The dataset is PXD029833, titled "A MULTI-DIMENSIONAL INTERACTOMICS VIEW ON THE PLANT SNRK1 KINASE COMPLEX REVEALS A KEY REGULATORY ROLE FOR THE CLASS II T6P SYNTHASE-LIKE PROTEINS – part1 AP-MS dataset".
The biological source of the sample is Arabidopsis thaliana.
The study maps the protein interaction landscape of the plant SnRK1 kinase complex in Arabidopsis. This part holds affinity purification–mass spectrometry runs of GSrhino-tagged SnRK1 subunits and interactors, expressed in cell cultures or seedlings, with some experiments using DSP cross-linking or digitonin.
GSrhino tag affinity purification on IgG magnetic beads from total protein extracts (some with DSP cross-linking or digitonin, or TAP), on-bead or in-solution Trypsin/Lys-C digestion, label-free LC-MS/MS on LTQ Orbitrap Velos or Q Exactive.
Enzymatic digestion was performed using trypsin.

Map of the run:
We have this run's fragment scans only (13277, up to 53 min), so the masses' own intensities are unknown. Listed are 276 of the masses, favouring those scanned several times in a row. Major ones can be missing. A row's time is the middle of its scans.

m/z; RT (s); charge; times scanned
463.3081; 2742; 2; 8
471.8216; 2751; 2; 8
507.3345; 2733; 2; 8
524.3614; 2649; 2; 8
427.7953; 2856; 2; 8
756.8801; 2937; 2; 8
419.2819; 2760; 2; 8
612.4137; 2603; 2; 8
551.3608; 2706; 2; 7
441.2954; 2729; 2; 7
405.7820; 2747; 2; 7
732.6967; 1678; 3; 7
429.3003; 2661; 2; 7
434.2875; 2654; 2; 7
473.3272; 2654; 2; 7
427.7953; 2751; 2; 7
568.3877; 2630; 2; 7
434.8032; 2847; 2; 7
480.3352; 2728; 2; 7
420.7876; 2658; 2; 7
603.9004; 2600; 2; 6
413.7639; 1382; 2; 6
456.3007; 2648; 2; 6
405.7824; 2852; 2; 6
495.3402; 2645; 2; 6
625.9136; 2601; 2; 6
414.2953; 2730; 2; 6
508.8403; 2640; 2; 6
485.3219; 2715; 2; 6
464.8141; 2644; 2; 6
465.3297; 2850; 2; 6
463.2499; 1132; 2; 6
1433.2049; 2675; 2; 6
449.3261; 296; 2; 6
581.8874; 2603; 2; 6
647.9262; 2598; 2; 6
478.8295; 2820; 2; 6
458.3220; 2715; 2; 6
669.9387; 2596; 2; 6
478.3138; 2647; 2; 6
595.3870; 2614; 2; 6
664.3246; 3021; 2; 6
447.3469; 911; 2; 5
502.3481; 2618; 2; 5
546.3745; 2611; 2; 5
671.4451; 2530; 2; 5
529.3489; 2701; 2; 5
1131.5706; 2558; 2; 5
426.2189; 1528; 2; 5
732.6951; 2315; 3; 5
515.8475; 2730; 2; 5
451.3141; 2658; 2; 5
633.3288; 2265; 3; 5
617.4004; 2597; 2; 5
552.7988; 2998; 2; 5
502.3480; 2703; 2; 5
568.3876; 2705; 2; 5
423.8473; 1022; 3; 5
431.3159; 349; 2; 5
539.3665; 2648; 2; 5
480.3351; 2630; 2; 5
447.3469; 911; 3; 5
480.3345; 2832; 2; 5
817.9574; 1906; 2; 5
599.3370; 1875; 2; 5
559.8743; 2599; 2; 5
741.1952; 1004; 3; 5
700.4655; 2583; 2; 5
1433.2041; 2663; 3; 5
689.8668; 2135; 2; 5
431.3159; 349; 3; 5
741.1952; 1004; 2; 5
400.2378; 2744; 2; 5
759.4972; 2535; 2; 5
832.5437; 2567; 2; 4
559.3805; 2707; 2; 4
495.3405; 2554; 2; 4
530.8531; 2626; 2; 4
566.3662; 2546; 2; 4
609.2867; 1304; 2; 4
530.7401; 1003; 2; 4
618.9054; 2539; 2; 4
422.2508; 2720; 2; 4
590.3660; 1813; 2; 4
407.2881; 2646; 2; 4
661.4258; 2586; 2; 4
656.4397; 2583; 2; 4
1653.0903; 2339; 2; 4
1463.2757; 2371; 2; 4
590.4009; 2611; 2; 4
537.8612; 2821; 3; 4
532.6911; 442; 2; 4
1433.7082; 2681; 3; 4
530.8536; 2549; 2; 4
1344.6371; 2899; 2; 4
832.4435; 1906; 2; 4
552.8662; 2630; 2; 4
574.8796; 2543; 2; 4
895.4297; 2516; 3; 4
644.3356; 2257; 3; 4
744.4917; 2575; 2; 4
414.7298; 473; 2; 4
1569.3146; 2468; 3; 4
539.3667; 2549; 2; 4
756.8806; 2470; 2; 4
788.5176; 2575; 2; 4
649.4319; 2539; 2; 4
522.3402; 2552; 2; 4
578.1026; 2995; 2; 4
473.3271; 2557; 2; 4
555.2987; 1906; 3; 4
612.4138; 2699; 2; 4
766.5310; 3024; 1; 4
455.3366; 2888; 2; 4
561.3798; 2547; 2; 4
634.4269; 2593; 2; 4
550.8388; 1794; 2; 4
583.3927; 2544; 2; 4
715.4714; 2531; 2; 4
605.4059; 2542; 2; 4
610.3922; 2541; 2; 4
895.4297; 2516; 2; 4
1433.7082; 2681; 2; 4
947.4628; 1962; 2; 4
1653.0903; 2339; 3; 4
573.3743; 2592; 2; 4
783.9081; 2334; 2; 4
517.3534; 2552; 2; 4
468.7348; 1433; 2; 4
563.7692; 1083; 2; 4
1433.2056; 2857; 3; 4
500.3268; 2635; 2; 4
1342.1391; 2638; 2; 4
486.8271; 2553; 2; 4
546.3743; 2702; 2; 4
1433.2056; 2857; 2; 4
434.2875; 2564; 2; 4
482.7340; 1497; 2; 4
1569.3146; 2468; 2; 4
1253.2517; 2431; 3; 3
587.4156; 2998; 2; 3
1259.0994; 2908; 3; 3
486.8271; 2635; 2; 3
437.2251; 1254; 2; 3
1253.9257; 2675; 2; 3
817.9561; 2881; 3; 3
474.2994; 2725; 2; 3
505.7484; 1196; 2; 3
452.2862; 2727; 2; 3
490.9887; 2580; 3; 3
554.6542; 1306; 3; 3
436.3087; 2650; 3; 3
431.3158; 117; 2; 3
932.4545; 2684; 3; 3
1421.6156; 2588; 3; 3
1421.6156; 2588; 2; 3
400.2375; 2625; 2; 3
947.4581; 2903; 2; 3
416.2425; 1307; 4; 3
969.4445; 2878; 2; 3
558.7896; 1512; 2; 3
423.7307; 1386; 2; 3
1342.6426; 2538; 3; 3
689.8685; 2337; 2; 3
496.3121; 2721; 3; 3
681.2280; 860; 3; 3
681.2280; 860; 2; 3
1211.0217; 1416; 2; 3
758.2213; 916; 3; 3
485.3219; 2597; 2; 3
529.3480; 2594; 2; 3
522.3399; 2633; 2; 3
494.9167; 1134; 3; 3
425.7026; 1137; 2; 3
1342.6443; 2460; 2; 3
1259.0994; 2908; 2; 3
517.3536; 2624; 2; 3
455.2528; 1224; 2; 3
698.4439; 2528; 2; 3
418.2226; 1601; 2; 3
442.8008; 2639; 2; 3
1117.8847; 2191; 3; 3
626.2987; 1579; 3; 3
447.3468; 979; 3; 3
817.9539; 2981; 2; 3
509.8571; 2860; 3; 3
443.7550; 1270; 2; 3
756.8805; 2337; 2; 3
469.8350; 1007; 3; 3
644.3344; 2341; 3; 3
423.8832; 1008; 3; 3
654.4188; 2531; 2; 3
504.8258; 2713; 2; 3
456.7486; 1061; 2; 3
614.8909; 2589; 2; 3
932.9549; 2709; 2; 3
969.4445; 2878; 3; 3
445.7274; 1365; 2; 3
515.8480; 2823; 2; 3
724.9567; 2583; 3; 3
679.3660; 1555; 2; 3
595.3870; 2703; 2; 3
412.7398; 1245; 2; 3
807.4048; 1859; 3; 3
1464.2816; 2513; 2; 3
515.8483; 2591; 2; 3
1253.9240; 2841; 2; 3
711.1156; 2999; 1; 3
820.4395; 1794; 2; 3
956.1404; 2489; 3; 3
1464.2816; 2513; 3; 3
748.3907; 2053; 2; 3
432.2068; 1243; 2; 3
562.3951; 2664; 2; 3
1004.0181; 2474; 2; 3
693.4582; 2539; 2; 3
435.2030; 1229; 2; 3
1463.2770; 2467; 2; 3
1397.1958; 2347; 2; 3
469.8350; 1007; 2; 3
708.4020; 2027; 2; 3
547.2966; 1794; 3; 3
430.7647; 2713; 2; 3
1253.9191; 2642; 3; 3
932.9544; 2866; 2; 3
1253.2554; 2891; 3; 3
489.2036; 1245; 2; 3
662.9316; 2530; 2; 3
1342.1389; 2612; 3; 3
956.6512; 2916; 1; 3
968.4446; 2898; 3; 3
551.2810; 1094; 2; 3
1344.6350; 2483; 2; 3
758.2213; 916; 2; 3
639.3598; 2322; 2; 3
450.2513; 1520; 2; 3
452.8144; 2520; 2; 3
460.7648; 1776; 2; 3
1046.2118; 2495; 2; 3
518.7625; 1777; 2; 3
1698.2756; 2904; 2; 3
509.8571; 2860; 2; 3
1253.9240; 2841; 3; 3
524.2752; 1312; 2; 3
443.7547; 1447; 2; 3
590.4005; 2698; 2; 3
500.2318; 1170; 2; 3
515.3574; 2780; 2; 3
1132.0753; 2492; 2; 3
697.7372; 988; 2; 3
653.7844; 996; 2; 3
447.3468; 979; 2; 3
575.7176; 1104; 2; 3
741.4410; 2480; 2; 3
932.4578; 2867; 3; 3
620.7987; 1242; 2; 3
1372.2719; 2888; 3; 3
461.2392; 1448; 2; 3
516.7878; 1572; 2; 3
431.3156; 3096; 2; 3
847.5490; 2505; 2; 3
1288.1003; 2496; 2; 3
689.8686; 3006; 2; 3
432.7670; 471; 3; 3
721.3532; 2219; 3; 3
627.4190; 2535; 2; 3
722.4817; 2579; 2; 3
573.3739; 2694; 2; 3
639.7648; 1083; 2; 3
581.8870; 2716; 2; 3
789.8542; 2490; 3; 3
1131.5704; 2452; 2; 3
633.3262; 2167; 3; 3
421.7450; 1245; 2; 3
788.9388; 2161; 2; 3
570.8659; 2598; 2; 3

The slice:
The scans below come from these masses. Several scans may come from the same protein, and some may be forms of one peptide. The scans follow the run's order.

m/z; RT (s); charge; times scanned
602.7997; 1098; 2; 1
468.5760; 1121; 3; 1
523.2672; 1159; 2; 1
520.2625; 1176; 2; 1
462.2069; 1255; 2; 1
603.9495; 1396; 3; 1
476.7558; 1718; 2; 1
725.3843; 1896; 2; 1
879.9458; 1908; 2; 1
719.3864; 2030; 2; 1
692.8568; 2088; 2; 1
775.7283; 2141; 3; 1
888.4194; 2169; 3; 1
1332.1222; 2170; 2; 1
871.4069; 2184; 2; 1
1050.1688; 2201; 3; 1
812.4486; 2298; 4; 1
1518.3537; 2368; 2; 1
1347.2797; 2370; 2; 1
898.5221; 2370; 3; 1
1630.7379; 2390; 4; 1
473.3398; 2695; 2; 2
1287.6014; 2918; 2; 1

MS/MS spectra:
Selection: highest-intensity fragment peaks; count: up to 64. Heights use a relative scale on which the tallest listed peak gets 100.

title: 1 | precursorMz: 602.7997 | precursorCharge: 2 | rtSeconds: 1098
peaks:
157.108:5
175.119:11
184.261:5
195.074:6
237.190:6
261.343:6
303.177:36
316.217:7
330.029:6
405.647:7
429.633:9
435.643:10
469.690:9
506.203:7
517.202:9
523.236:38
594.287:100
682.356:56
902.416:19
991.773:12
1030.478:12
Peak identities: 157.11 = y1-H2O | 175.12 = y1 | 303.18 = y2 | 506.20 = b4-NH3 | 523.24 = b4 | 594.29 = prec-NH3++ | 682.36 = y5 | 902.42 = b7 | 1030.48 = b8
Proposed peptides: {"RNHDLHEQR": "60%"}

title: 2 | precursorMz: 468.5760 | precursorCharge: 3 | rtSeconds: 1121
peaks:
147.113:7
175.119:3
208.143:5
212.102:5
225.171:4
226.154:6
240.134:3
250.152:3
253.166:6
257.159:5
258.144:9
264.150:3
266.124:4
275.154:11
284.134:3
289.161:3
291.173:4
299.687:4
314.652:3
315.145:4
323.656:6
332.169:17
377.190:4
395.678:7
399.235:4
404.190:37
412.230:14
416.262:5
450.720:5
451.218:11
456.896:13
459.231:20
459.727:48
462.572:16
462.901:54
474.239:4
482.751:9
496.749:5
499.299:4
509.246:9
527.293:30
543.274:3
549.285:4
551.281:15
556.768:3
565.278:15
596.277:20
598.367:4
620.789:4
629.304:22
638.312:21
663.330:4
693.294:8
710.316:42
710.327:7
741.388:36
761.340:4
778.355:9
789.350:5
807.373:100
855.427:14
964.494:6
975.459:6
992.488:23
Peak identities: 147.11 = y1 | 253.17 = b2-NH3 | 257.16 = y2-H2O | 258.14 = y2-NH3 | 264.15 = b4++ | 266.12 = HQ internal | 323.66 = y5-NH3++ | 332.17 = y5++ | 399.24 = b3 | 412.23 = y3 | 462.57 = prec-H2O+++ | 462.90 = prec-NH3+++ | 496.75 = b8++ | 499.30 = a4 | 527.29 = b4 | 549.29 = y4 | 556.77 = b9-NH3++ | 565.28 = b9++ | 620.79 = b10-NH3++ | 629.30 = b10++ | 663.33 = y5 | 741.39 = b6 | 778.36 = y6 | 855.43 = b7 | 964.49 = a8 | 975.46 = b8-NH3 | 992.49 = b8
Proposed peptides: {"LREQVDNHHQK": "99%"}
Further peaks fit a co-eluting peptide: KPNSGYGGR, charge 2, m/z 468.24; its peaks: 175.12 = y1 | 226.15 = b2 | 289.16 = y3 | 509.25 = y5 | 596.28 = y6 | 710.32 = y7 | 807.37 = y8

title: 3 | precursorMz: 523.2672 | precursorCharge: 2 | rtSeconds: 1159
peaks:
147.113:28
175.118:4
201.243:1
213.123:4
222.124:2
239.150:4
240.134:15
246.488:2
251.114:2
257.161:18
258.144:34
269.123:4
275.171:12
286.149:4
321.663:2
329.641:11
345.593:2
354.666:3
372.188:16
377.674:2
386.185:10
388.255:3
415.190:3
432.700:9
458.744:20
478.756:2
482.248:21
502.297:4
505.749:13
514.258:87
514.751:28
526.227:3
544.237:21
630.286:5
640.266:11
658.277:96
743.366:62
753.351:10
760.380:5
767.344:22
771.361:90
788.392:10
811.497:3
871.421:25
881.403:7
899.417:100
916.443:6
Peak identities: 147.11 = y1 | 257.16 = y2-H2O | 258.14 = y2-NH3 | 269.12 = b2-NH3 | 275.17 = y2 | 286.15 = b2 | 329.64 = b5++ | 377.67 = b6-NH3++ | 386.19 = b6++ | 388.26 = y3 | 415.19 = b3 | 458.74 = y7++ | 502.30 = y4 | 514.26 = prec-H2O++ | 514.75 = prec-NH3++ | 526.23 = b4-H2O | 544.24 = b4 | 630.29 = a5 | 640.27 = b5-H2O | 658.28 = b5 | 743.37 = a6 | 753.35 = b6-H2O | 760.38 = y6 | 771.36 = b6 | 871.42 = a7 | 881.40 = b7-H2O | 899.42 = b7
Proposed peptides: {"EREENLQK": "99%"}

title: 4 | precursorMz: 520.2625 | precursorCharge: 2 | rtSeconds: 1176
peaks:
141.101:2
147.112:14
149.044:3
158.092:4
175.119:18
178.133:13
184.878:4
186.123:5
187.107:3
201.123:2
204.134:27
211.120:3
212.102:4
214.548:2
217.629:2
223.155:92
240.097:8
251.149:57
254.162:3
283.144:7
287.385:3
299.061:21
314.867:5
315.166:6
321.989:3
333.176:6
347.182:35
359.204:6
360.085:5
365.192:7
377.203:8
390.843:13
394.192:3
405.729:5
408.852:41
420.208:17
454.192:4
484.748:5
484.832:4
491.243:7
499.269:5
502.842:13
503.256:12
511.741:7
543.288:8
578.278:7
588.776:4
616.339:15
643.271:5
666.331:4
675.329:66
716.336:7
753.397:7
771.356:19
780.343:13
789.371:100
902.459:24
Peak identities: 147.11 = y1 | 186.12 = y2-H2O | 187.11 = y2-NH3 | 204.13 = y2 | 212.10 = NP internal | 223.16 = a2 | 251.15 = b2 | 315.17 = y3-H2O | 333.18 = y3 | 347.18 = b3-H2O | 365.19 = b3 | 420.21 = y4 | 491.24 = y5 | 578.28 = y6 | 675.33 = y7 | 771.36 = y8-H2O | 789.37 = y8 | 902.46 = y9
Proposed peptides: {"HINPSASEGK": "99%"}

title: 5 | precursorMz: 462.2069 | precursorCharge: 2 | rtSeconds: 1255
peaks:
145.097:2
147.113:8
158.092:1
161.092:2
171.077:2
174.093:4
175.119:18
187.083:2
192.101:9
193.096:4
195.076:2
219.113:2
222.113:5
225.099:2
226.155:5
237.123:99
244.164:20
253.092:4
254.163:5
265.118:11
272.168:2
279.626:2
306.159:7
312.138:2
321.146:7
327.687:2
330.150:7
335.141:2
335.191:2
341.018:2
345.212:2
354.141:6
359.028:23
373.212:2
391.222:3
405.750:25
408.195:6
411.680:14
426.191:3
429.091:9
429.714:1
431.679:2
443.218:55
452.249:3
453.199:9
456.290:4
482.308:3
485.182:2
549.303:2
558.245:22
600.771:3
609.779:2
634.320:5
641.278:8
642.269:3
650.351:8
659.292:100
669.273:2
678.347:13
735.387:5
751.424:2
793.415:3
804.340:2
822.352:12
Peak identities: 158.09 = y1-NH3 | 175.12 = y1 | 225.10 = DH-CO internal | 237.12 = a2 | 253.09 = DH internal | 265.12 = b2 | 279.63 = y4++ | 306.16 = y2 | 321.15 = y5-H2O++ | 330.15 = y5++ | 354.14 = TDH internal | 411.68 = y6++ | 426.19 = y3-NH3 | 443.22 = y3 | 453.20 = prec-H2O++ | 485.18 = TDHM internal | 558.25 = y4 | 641.28 = y5-H2O | 642.27 = y5-NH3 | 659.29 = y5 | 804.34 = y6-H2O | 822.35 = y6
Proposed peptides: {"TYTDHMR": "99%"}

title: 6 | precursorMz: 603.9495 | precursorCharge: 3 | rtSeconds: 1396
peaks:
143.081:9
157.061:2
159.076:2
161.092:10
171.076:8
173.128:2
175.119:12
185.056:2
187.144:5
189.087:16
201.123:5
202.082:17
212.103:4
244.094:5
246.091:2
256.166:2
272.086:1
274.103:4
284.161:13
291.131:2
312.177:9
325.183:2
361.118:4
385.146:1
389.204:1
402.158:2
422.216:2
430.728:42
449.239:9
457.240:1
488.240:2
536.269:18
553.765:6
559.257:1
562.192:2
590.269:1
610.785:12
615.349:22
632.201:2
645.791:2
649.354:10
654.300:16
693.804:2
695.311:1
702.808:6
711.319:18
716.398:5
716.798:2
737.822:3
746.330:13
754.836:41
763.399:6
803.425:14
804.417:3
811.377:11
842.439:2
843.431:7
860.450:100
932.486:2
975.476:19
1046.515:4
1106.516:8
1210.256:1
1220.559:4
Peak identities: 161.09 = a2 | 171.08 = b2-H2O | 173.13 = LS-CO internal | 175.12 = y1 | 189.09 = b2 | 201.12 = LS internal | 202.08 = SN internal | 212.10 = PN internal | 246.09 = NM internal | 284.16 = b3-H2O | 312.18 = y2 | 325.18 = y5++ | 361.12 = NMD internal | 389.20 = b4 | 422.22 = y7-NH3++ | 430.73 = y7++ | 449.24 = y3 | 488.24 = y8++ | 536.27 = y4 | 553.77 = y9++ | 610.79 = y10++ | 645.79 = y11-NH3++ | 649.35 = y5 | 654.30 = y11++ | 702.81 = y12-NH3++ | 711.32 = y12++ | 746.33 = y13-NH3++ | 754.84 = y13++ | 763.40 = y6 | 811.38 = y14++ | 842.44 = y7-H2O | 860.45 = y7 | 975.48 = y8 | 1106.52 = y9 | 1220.56 = y10
Proposed peptides: {"STLSNSNMDPNLSHHR": "99%"}

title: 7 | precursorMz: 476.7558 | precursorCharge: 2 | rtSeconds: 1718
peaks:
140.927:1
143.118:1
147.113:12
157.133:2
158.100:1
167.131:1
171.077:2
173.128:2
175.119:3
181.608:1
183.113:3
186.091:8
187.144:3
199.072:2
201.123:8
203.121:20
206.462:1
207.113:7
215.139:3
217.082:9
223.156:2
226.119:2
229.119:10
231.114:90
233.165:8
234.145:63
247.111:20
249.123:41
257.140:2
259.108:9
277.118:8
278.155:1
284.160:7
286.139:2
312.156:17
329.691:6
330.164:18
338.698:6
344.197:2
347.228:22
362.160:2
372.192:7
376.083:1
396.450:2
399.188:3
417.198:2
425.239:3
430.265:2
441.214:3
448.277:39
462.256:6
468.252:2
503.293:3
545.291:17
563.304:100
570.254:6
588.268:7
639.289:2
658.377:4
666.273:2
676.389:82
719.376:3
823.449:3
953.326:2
Peak identities: 147.11 = y1 | 173.13 = IS-CO internal | 183.11 = IS-H2O internal | 187.14 = TI-CO internal | 199.07 = DT-H2O internal | 201.12 = IS internal | 215.14 = TI internal | 217.08 = DT internal | 229.12 = LD internal | 234.15 = y2 | 249.12 = a2 | 259.11 = b2-H2O | 277.12 = b2 | 312.16 = LDT-H2O internal | 329.69 = y6-H2O++ | 330.16 = LDT internal | 338.70 = y6++ | 347.23 = y3 | 372.19 = b3-H2O | 417.20 = DTIS internal | 430.27 = y4-H2O | 448.28 = y4 | 545.29 = y5-H2O | 563.30 = y5 | 588.27 = b5-H2O | 658.38 = y6-H2O | 676.39 = y6 | 823.45 = y7
Proposed peptides: {"EFLDTISK": "99%"}

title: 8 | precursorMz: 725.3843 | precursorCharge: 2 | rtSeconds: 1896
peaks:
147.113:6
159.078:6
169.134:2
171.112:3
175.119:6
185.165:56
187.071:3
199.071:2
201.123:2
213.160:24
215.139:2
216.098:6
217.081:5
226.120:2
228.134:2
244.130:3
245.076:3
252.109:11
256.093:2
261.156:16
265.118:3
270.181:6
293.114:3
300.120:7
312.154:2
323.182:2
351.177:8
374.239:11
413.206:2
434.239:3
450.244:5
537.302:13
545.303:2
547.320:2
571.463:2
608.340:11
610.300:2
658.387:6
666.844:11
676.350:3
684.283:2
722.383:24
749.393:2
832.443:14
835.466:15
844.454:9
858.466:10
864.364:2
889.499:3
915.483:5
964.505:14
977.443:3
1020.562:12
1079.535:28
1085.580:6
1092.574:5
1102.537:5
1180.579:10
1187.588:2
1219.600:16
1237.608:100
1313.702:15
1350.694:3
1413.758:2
Peak identities: 147.11 = y1 | 159.08 = GT internal | 171.11 = LG internal | 185.17 = a2 | 199.07 = TD-H2O internal | 213.16 = b2 | 217.08 = TD internal | 228.13 = LN internal | 244.13 = y2-NH3 | 245.08 = DE internal | 261.16 = y2 | 270.18 = b3 | 374.24 = y3 | 537.30 = y4 | 608.34 = y5 | 610.30 = y11-H2O++ | 666.84 = y12-H2O++ | 722.38 = y6 | 835.47 = y7 | 964.51 = y8 | 1079.54 = y9 | 1180.58 = y10 | 1219.60 = y11-H2O | 1237.61 = y11 | 1350.69 = y12
Proposed peptides: {"VLGTDELNAYLNK": "99%"}

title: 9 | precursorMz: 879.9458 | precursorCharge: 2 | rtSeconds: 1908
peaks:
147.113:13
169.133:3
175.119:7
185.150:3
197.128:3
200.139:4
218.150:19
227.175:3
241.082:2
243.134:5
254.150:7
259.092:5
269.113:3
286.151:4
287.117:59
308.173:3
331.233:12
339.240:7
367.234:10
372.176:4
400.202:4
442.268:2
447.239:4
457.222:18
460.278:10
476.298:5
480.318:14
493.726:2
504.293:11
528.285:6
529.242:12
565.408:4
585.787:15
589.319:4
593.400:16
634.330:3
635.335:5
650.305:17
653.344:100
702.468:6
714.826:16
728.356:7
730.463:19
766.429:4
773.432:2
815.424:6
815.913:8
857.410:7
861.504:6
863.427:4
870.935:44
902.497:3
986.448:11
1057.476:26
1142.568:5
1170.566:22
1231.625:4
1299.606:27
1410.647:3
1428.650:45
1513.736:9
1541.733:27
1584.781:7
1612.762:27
Peak identities: 147.11 = y1 | 200.14 = y2-H2O | 218.15 = y2 | 241.08 = EE-H2O internal | 243.13 = LE internal | 259.09 = EE internal | 286.15 = b2 | 331.23 = y3 | 372.18 = LEE internal | 442.27 = y4-H2O | 460.28 = y4 | 493.73 = b8++ | 528.29 = b4 | 529.24 = b9++ | 585.79 = b10++ | 589.32 = y5 | 650.31 = b11++ | 714.83 = b12++ | 728.36 = b6 | 773.43 = y7 | 815.42 = y14++ | 857.41 = b7 | 870.94 = prec-H2O++ | 902.50 = y8 | 986.45 = b8 | 1057.48 = b9 | 1142.57 = y10-H2O | 1170.57 = b10 | 1231.63 = y11 | 1299.61 = b11 | 1410.65 = b12-H2O | 1428.65 = b12 | 1513.74 = a13 | 1541.73 = b13 | 1584.78 = a14 | 1612.76 = b14
Proposed peptides: {"ERLEAEEEALEELAK": "99%"}

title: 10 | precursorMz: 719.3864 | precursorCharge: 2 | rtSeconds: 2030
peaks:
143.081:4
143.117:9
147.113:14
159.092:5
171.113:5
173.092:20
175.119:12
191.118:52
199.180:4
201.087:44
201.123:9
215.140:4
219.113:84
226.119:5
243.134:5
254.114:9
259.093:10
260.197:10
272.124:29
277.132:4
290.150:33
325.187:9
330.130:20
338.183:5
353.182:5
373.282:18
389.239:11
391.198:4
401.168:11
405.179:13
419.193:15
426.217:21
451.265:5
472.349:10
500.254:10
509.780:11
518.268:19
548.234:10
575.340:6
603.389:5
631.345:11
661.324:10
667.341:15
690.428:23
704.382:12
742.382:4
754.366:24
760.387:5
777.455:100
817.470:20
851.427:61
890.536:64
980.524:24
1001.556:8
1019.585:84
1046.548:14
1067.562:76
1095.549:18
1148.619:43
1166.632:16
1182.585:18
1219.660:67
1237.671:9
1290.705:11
Peak identities: 143.08 = AA internal | 147.11 = y1 | 173.09 = AE-CO internal | 191.12 = a2 | 201.09 = AE internal | 201.12 = IS internal | 215.14 = EI-CO internal | 219.11 = b2 | 243.13 = EI internal | 254.11 = AAE-H2O internal | 259.09 = EE internal | 260.20 = y2 | 272.12 = AAE internal | 290.15 = b3 | 330.13 = AEE internal | 373.28 = y3 | 391.20 = a4 | 401.17 = AAEE internal | 405.18 = SSMV internal | 419.19 = b4 | 472.35 = y4 | 548.23 = b5 | 603.39 = y5 | 661.32 = b6 | 690.43 = y6 | 777.46 = y7 | 890.54 = y8 | 1019.59 = y9 | 1148.62 = y10 | 1219.66 = y11 | 1290.71 = y12
Proposed peptides: {"FAAEEISSMVLIK": "99%"}

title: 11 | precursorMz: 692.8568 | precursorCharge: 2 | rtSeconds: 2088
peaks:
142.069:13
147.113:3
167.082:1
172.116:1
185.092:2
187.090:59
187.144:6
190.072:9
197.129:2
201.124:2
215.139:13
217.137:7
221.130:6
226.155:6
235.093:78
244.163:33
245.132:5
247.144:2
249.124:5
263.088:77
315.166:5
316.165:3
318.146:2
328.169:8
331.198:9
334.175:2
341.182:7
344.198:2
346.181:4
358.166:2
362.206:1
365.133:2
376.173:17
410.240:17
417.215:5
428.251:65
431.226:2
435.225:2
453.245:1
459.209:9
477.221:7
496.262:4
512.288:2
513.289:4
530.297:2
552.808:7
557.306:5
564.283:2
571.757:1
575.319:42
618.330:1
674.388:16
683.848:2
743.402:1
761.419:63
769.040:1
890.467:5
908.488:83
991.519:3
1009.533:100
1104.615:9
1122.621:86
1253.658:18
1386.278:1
Peak identities: 147.11 = y1 | 167.08 = PS-H2O internal | 185.09 = PS internal | 187.14 = LT-CO internal | 197.13 = LT-H2O internal | 215.14 = LT internal | 217.14 = ML-CO internal | 221.13 = TF-CO internal | 226.16 = y2-H2O | 235.09 = a2 | 244.16 = y2 | 245.13 = ML internal | 247.14 = VF internal | 249.12 = TF internal | 263.09 = b2 | 316.17 = FSV-H2O internal | 328.17 = MLT-H2O internal | 331.20 = y3 | 334.18 = FSV internal | 344.20 = VFP internal | 346.18 = MLT internal | 358.17 = b3-H2O | 362.21 = LTF internal | 376.17 = b3 | 410.24 = y4-H2O | 428.25 = y4 | 431.23 = SVFP internal | 435.23 = TFSV internal | 459.21 = b4-H2O | 477.22 = b4 | 496.26 = y9-H2O++ | 552.81 = y10-H2O++ | 557.31 = y5-H2O | 575.32 = y5 | 618.33 = y11-H2O++ | 674.39 = y6 | 683.85 = prec-H2O++ | 743.40 = y7-H2O | 761.42 = y7 | 908.49 = y8 | 991.52 = y9-H2O | 1009.53 = y9 | 1104.62 = y10-H2O | 1122.62 = y10 | 1253.66 = y11
Proposed peptides: {"MMLTFSVFPSPK": "99%"}

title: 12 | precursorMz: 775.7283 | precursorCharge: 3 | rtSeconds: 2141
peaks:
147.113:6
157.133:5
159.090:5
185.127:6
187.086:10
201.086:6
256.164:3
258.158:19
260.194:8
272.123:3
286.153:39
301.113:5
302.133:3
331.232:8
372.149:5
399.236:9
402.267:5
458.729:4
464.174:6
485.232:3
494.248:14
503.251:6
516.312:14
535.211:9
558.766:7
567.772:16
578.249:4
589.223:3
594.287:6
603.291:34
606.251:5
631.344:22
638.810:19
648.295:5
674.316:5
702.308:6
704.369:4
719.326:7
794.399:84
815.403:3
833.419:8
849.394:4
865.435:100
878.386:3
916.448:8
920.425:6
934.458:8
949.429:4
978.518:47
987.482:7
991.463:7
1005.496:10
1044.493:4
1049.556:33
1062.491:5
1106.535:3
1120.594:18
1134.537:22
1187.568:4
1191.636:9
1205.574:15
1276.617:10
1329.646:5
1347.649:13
Peak identities: 147.11 = y1 | 157.13 = AL-CO internal | 159.09 = immonium W | 185.13 = AL internal | 201.09 = AE internal | 256.16 = AAL internal | 258.16 = a2 | 260.19 = y2 | 272.12 = AEA internal | 286.15 = b2 | 301.11 = DNA internal | 302.13 = ETA internal | 331.23 = y3 | 372.15 = DNAA internal | 399.24 = b3 | 402.27 = y4 | 464.17 = AYDN internal | 516.31 = y5 | 631.34 = y6 | 704.37 = b6 | 794.40 = y7 | 815.40 = b7-H2O | 833.42 = b7 | 865.44 = y8 | 916.45 = b8-H2O | 934.46 = b8 | 978.52 = y9 | 987.48 = b9-H2O | 1005.50 = b9 | 1049.56 = y10 | 1120.59 = y11 | 1134.54 = b10 | 1187.57 = b11-H2O | 1191.64 = y12 | 1205.57 = b11 | 1276.62 = b12 | 1329.65 = b13-H2O | 1347.65 = b13
Proposed peptides: {"VWLGTFETAEAAALAYDNAALK": "99%"}

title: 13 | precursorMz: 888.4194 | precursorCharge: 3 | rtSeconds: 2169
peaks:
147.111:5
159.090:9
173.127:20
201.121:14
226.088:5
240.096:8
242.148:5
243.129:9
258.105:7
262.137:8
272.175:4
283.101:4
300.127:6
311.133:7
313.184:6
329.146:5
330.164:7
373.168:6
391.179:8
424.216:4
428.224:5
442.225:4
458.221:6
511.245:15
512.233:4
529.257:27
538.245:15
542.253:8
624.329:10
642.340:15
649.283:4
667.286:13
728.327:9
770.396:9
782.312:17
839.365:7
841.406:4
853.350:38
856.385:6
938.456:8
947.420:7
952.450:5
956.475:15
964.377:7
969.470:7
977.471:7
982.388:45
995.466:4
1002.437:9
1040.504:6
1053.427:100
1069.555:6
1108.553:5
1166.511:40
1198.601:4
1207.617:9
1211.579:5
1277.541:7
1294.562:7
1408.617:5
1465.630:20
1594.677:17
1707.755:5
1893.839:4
Peak identities: 147.11 = y1 | 159.09 = immonium W | 173.13 = a2 | 201.12 = b2 | 240.10 = EQ-H2O internal | 242.15 = IQ internal | 258.11 = EQ internal | 262.14 = y2 | 300.13 = GNQ internal | 313.18 = QAI internal | 330.16 = b3 | 373.17 = y3-H2O | 391.18 = y3 | 428.22 = IQW internal | 442.23 = IEQA internal | 458.22 = b4 | 511.25 = b5-H2O | 512.23 = b5-NH3 | 529.26 = b5 | 538.25 = y4 | 624.33 = b6-H2O | 642.34 = b6 | 667.29 = y5 | 770.40 = b7 | 782.31 = y6 | 853.35 = y7 | 938.46 = b8-H2O | 947.42 = y16++ | 956.48 = b8 | 964.38 = y8-H2O | 982.39 = y8 | 1002.44 = y17-H2O++ | 1053.43 = y9 | 1069.56 = b9 | 1166.51 = y10 | 1198.60 = b10 | 1277.54 = y11-NH3 | 1294.56 = y11 | 1408.62 = y12 | 1465.63 = y13 | 1594.68 = y14 | 1707.76 = y15 | 1893.84 = y16
Proposed peptides: {"SIEQAIQWLEGNQLAEADEFEDK": "99%"}

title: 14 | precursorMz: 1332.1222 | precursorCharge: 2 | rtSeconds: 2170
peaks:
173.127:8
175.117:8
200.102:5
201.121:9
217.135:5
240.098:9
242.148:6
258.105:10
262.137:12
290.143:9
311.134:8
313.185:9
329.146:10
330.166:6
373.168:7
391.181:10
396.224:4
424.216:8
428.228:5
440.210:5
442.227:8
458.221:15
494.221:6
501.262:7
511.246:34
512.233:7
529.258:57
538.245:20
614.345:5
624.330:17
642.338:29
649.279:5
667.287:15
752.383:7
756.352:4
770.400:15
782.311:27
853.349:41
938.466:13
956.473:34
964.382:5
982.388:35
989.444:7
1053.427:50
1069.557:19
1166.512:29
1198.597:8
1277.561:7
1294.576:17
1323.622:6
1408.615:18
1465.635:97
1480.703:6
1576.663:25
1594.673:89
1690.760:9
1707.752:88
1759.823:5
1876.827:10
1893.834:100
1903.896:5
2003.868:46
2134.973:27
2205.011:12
Same neutral mass as scan 13, in a different charge state and at about the same time. Recurring here: scan 13's y9, y10, y11, y12, y13, y14, y15 and y16.
Peak identities: 173.13 = a2 | 200.10 = QA internal | 201.12 = b2 | 240.10 = EQ-H2O internal | 242.15 = IQ internal | 258.11 = EQ internal | 262.14 = y2 | 313.19 = QAI internal | 330.17 = b3 | 373.17 = y3-H2O | 391.18 = y3 | 428.23 = IQW internal | 440.21 = b4-H2O | 442.23 = IEQA internal | 458.22 = b4 | 501.26 = a5 | 511.25 = b5-H2O | 512.23 = b5-NH3 | 529.26 = b5 | 538.25 = y4 | 614.35 = a6 | 624.33 = b6-H2O | 642.34 = b6 | 649.28 = y5-H2O | 667.29 = y5 | 752.38 = b7-H2O | 770.40 = b7 | 782.31 = y6 | 853.35 = y7 | 938.47 = b8-H2O | 956.47 = b8 | 964.38 = y8-H2O | 982.39 = y8 | 1053.43 = y9 | 1069.56 = b9 | 1166.51 = y10 | 1198.60 = b10 | 1294.58 = y11 | 1408.62 = y12 | 1465.64 = y13 | 1480.70 = b13-NH3 | 1576.66 = y14-H2O | 1594.67 = y14 | 1707.75 = y15 | 1876.83 = y16-NH3 | 1893.83 = y16 | 2003.87 = y17-H2O | 2134.97 = y18
Proposed peptides: {"SIEQAIQWLEGNQLAEADEFEDK": "99%"}

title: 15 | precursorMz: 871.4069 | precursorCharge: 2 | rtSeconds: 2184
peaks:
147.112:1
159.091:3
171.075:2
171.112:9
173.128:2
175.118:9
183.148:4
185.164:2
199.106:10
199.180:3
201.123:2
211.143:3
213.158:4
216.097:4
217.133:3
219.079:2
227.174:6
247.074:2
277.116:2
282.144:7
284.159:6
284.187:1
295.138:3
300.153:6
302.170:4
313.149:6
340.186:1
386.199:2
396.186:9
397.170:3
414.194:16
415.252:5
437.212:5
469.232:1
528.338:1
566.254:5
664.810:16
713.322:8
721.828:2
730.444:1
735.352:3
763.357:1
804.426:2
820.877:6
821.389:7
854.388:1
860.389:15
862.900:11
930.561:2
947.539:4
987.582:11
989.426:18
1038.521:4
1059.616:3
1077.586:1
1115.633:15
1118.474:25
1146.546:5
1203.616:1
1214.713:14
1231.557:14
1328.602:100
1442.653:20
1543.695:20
Peak identities: 171.11 = a2 | 175.12 = y1 | 183.15 = PL-CO internal | 199.11 = b2 | 211.14 = PL internal | 216.10 = TN internal | 277.12 = EF internal | 282.14 = b3-H2O | 295.14 = PTN-H2O internal | 300.15 = b3 | 313.15 = PTN internal | 340.19 = PLE internal | 386.20 = a4 | 396.19 = b4-H2O | 397.17 = b4-NH3 | 414.19 = b4 | 437.21 = y3 | 566.25 = y4 | 664.81 = y10++ | 713.32 = y5 | 721.83 = y11++ | 763.36 = PLEEFF internal | 820.88 = y13++ | 860.39 = y6 | 989.43 = y7 | 1118.47 = y8 | 1231.56 = y9 | 1328.60 = y10 | 1442.65 = y11 | 1543.70 = y12
Proposed peptides: {"TPTNPLEEFFEFDR": "99%"}

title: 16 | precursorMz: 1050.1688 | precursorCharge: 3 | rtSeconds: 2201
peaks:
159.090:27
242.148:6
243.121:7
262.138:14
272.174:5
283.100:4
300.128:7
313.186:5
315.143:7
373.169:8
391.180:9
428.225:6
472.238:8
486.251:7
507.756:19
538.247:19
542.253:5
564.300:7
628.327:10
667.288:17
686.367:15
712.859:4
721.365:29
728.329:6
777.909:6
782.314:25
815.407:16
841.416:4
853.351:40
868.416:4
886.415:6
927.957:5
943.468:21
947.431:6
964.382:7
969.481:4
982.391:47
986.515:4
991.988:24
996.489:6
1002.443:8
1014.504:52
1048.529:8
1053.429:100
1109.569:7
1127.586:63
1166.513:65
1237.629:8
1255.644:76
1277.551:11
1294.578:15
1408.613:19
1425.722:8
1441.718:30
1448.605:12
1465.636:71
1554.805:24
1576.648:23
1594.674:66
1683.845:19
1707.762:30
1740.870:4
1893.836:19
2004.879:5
Relative to scan 13, this peptide measures about 485.25 Da heavier. Shared peaks include scan 13's y10, y11, y12, y13, y14, y15, y16 and y16++. Moved by the same mass: scan 13's b2 to 686.37 (b6 here), b3 to 815.41 (b7 here), b4 to 943.47 (b8 here), b5 to 1014.50 (b9 here), b6 to 1127.59 (b10 here).
Peak identities: 159.09 = immonium W | 242.15 = IQ internal | 262.14 = y2 | 300.13 = GNQ internal | 313.19 = QAI internal | 315.14 = QW internal | 373.17 = y3-H2O | 391.18 = y3 | 428.23 = IQW internal | 472.24 = b8++ | 486.25 = b4 | 507.76 = b9++ | 538.25 = y4 | 564.30 = b10++ | 628.33 = b11++ | 667.29 = y5 | 686.37 = b6 | 712.86 = b12-NH3++ | 721.37 = b12++ | 777.91 = b13++ | 782.31 = y6 | 815.41 = b7 | 853.35 = y7 | 927.96 = b16++ | 943.47 = b8 | 947.43 = y16++ | 964.38 = y8-H2O | 982.39 = y8 | 986.52 = a9 | 991.99 = b17++ | 996.49 = b9-H2O | 1002.44 = y17-H2O++ | 1014.50 = b9 | 1048.53 = b18++ | 1053.43 = y9 | 1109.57 = b10-H2O | 1127.59 = b10 | 1166.51 = y10 | 1237.63 = b11-H2O | 1255.64 = b11 | 1277.55 = y11-NH3 | 1294.58 = y11 | 1408.61 = y12 | 1441.72 = b12 | 1448.61 = y13-NH3 | 1465.64 = y13 | 1554.81 = b13 | 1594.67 = y14 | 1683.85 = b14 | 1707.76 = y15 | 1740.87 = b15 | 1893.84 = y16 | 2004.88 = y17-NH3
Proposed peptides: {"KIEDSIEQAIQWLEGNQLAEADEFEDK": "99%"}

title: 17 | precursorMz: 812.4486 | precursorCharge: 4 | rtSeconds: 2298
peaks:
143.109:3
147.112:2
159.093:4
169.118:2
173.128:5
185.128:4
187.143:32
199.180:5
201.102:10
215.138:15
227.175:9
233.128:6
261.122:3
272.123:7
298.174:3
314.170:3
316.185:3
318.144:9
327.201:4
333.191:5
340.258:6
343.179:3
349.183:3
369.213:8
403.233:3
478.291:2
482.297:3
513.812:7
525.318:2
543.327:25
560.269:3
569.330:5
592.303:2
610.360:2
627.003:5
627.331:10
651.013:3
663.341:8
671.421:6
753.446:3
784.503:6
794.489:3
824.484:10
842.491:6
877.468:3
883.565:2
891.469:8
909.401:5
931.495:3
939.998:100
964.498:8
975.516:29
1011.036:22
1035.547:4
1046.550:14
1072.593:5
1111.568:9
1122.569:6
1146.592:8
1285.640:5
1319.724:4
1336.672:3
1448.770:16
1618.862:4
Peak identities: 147.11 = y1 | 159.09 = immonium W | 185.13 = AL internal | 187.14 = a2 | 215.14 = b2 | 233.13 = PY-CO internal | 261.12 = PY internal | 272.12 = AEA internal | 298.17 = b3-H2O | 314.17 = LAE internal | 316.19 = b3 | 318.14 = PYG internal | 327.20 = AALA internal | 333.19 = y2 | 369.21 = b4-H2O | 482.30 = b5-H2O | 525.32 = y4-H2O | 543.33 = y4 | 560.27 = PYGIE internal | 569.33 = b6-H2O | 627.00 = y16+++ | 671.42 = y5 | 753.45 = b8-H2O | 784.50 = y6 | 824.48 = b9-H2O | 842.49 = b9 | 883.57 = y7 | 891.47 = y15++ | 931.50 = y16-NH3++ | 940.00 = y16++ | 975.52 = y17++ | 1011.04 = y18++ | 1046.55 = y19++ | 1146.59 = y21++ | 1319.72 = y11 | 1448.77 = y12 | 1618.86 = y14
Proposed peptides: {"TITALSLAALAEAAAPYGIESFDSVLKPLWK": "99%"}

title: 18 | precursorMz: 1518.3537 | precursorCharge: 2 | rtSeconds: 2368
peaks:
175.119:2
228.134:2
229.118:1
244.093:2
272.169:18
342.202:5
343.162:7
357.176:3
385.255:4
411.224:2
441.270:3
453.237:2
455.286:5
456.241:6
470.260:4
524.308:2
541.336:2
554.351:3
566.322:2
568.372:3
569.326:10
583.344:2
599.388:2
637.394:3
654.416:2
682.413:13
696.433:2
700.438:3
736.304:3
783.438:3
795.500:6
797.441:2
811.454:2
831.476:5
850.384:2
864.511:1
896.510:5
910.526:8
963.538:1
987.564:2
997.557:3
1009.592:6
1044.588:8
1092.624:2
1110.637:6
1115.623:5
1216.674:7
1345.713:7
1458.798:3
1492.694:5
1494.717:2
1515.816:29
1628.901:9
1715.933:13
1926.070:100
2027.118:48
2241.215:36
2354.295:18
Peak identities: 175.12 = y1 | 228.13 = b2 | 229.12 = DL internal | 244.09 = QD internal | 272.17 = y2 | 342.20 = DLL internal | 343.16 = b3 | 357.18 = QDL internal | 385.26 = y3 | 441.27 = LLDV internal | 455.29 = DLLL internal | 456.24 = b4 | 470.26 = QDLL internal | 541.34 = a5 | 569.33 = b5 | 599.39 = y5 | 654.42 = a6 | 682.41 = b6 | 700.44 = y6 | 795.50 = b7 | 831.48 = y7 | 910.53 = b8 | 963.54 = y19++ | 987.56 = y9 | 1009.59 = b9 | 1044.59 = y10 | 1092.62 = b10-H2O | 1110.64 = b10 | 1115.62 = y11 | 1216.67 = y12 | 1345.71 = y13 | 1458.80 = y14 | 1515.82 = y15 | 1628.90 = y16 | 1715.93 = y17 | 1926.07 = y19 | 2027.12 = y20 | 2241.22 = y22 | 2354.30 = y23
Proposed peptides: {"VQDLLLLDVTPLSLGLETAGGVMTTLIPR": "99%"}

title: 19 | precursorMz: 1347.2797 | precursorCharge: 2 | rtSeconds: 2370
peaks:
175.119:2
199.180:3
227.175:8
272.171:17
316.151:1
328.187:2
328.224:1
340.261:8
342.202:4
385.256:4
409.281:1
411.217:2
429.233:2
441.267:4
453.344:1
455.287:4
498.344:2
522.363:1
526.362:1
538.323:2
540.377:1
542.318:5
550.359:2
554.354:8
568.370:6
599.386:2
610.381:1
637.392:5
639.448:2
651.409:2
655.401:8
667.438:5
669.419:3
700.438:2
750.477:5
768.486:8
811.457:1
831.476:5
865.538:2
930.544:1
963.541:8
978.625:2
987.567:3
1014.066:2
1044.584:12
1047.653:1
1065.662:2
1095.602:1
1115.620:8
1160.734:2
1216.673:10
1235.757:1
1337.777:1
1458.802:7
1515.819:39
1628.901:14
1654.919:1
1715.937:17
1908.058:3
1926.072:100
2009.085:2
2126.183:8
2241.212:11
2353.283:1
Against scan 18, the neutral mass is about 342.15 Da lighter. Shared peaks include scan 18's y12, y14, y15, y16, y17, y19, y19++ and y22. Shifted by that mass: that scan's b5 to 227.18 (b2 here), b6 to 340.26 (b3 here), b7 to 453.34 (b4 here), b8 to 568.37 (b5 here), b9 to 667.44 (b6 here).
Peak identities: 175.12 = y1 | 199.18 = a2 | 227.18 = b2 | 272.17 = y2 | 316.15 = DVT internal | 328.19 = LDV internal | 328.22 = TLI internal | 340.26 = b3 | 342.20 = LLD internal | 385.26 = y3 | 429.23 = LDVT internal | 441.27 = LLDV internal | 453.34 = b4 | 455.29 = LLLD internal | 498.34 = y4 | 540.38 = a5 | 550.36 = b5-H2O | 568.37 = b5 | 599.39 = y5 | 639.45 = a6 | 667.44 = b6 | 700.44 = y6 | 750.48 = b7-H2O | 768.49 = b7 | 831.48 = y7 | 865.54 = b8 | 930.54 = y8 | 963.54 = y19++ | 978.63 = b9 | 987.57 = y9 | 1014.07 = y20++ | 1044.58 = y10 | 1047.65 = b10-H2O | 1065.66 = b10 | 1115.62 = y11 | 1160.73 = b11-H2O | 1216.67 = y12 | 1235.76 = b12 | 1458.80 = y14 | 1515.82 = y15 | 1628.90 = y16 | 1715.94 = y17 | 1908.06 = y19-H2O | 1926.07 = y19 | 2126.18 = y21 | 2241.21 = y22
Proposed peptides: {"LLLLDVTPLSLGLETAGGVMTTLIPR": "99%"}

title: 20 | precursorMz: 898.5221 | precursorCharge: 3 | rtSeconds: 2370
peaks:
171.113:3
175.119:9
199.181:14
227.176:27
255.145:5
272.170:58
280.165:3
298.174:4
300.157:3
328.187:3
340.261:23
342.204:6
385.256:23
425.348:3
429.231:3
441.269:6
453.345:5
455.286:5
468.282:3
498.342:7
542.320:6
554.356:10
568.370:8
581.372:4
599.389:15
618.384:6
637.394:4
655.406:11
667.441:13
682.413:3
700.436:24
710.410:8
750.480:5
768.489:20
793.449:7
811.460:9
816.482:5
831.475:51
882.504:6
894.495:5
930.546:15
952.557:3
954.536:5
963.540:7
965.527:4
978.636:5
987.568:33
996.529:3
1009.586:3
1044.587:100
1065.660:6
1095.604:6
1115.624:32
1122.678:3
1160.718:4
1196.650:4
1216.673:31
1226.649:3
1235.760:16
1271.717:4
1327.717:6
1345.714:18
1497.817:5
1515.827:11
Same neutral mass as scan 19, at another charge and at about the same time. Shared peaks include scan 19's y7, y8, y9, y10, y11, y12, y15 and y19++.
Peak identities: 171.11 = LG internal | 175.12 = y1 | 199.18 = a2 | 227.18 = b2 | 255.15 = y2-NH3 | 272.17 = y2 | 280.17 = VTP-H2O internal | 298.17 = VTP internal | 300.16 = GLE internal | 328.19 = LDV internal | 340.26 = b3 | 342.20 = y6-NH3++ | 385.26 = y3 | 425.35 = a4 | 429.23 = LDVT internal | 441.27 = LLDV internal | 453.35 = b4 | 455.29 = LLLD internal | 468.28 = PLSLG internal | 498.34 = y4 | 568.37 = b5 | 581.37 = y5-H2O | 599.39 = y5 | 667.44 = b6 | 700.44 = y6 | 750.48 = b7-H2O | 768.49 = b7 | 831.48 = y7 | 930.55 = y8 | 954.54 = y19-H2O++ | 963.54 = y19++ | 987.57 = y9 | 1044.59 = y10 | 1065.66 = b10 | 1115.62 = y11 | 1160.72 = b11-H2O | 1216.67 = y12 | 1235.76 = b12 | 1327.72 = y13-H2O | 1345.71 = y13 | 1497.82 = y15-H2O | 1515.83 = y15
Proposed peptides: {"LLLLDVTPLSLGLETAGGVMTTLIPR": "99%"}

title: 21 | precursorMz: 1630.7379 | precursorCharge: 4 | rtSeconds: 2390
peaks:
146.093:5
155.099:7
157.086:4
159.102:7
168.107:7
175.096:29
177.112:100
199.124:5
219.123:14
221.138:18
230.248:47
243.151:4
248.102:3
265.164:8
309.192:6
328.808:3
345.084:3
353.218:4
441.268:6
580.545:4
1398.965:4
Peak identities: nothing assigned
Proposed peptides: no reliable match

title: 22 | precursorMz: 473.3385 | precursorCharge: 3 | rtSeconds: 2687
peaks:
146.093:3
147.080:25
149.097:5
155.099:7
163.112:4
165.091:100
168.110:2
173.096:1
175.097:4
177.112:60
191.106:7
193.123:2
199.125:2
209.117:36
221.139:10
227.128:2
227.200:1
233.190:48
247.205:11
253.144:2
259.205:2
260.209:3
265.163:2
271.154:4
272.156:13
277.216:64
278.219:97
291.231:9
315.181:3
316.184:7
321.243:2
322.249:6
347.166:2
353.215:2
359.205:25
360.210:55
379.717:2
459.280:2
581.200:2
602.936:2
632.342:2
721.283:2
Peak identities: nothing assigned
Proposed peptides: unknown

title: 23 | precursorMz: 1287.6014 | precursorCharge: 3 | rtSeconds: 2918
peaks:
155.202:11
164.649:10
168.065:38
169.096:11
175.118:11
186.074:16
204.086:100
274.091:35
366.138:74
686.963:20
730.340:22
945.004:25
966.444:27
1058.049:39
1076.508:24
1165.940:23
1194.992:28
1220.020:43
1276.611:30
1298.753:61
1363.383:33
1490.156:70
Peak identities: nothing assigned
Proposed peptides: unidentified

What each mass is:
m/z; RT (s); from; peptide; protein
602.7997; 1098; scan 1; RNHDLHEQR (uncertain); URT1, if the peptide is right
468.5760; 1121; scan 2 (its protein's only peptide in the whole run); LREQVDNHHQK; Uncharacterized protein AT4g08720 (Q9LDY3) (rests on one peptide)
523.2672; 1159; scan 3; EREENLQK; BRR2A
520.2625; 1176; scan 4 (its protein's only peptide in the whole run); HINPSASEGK; Uncharacterized protein (Q8LC23) (rests on one peptide)
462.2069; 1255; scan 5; TYTDHMR; hypothetical protein (A0A654GF01)
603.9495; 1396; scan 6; STLSNSNMDPNLSHHR; URT1
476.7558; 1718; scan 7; EFLDTISK; CPSF100
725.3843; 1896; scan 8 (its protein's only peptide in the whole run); VLGTDELNAYLNK; CKA4 (or a close relative) (rests on one peptide)
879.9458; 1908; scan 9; ERLEAEEEALEELAK; MPI7.7
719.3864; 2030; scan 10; FAAEEISSMVLIK; HSP70-1 (or a close relative)
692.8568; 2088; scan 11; MMLTFSVFPSPK; TUBB3 (or a close relative)
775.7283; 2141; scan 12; VWLGTFETAEAAALAYDNAALK; ERF115
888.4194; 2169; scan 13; SIEQAIQWLEGNQLAEADEFEDK; HSP70-1
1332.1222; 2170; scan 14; SIEQAIQWLEGNQLAEADEFEDK; HSP70-1
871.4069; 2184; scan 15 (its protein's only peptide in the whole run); TPTNPLEEFFEFDR; F24B9.7 (rests on one peptide)
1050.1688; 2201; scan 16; KIEDSIEQAIQWLEGNQLAEADEFEDK; HSP70-1
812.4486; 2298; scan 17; TITALSLAALAEAAAPYGIESFDSVLKPLWK; hypothetical protein (A0A654GF01)
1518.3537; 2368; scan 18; VQDLLLLDVTPLSLGLETAGGVMTTLIPR; HSP70-1
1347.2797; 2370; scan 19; LLLLDVTPLSLGLETAGGVMTTLIPR; HSP70-1
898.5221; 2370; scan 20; LLLLDVTPLSLGLETAGGVMTTLIPR; HSP70-1
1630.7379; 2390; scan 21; unknown; -
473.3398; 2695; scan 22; unknown; -
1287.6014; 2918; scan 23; unknown; -

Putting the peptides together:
- Scans 5 and 17: 2 peptides of hypothetical protein (AN1_LOCUS26742, A0A654GF01). These scans cover residues 136-142 and 668-698 of its 1270 residues.
- Scans 10, 13, 14, 16, 18, 19 and 20: 5 peptides of Heat shock 70 kDa protein 1 (HSP70-1, P22953). These scans cover residues 118-130, 394-422 and 575-601 of its 651 residues. 1 of the peptides could also come from a close relative.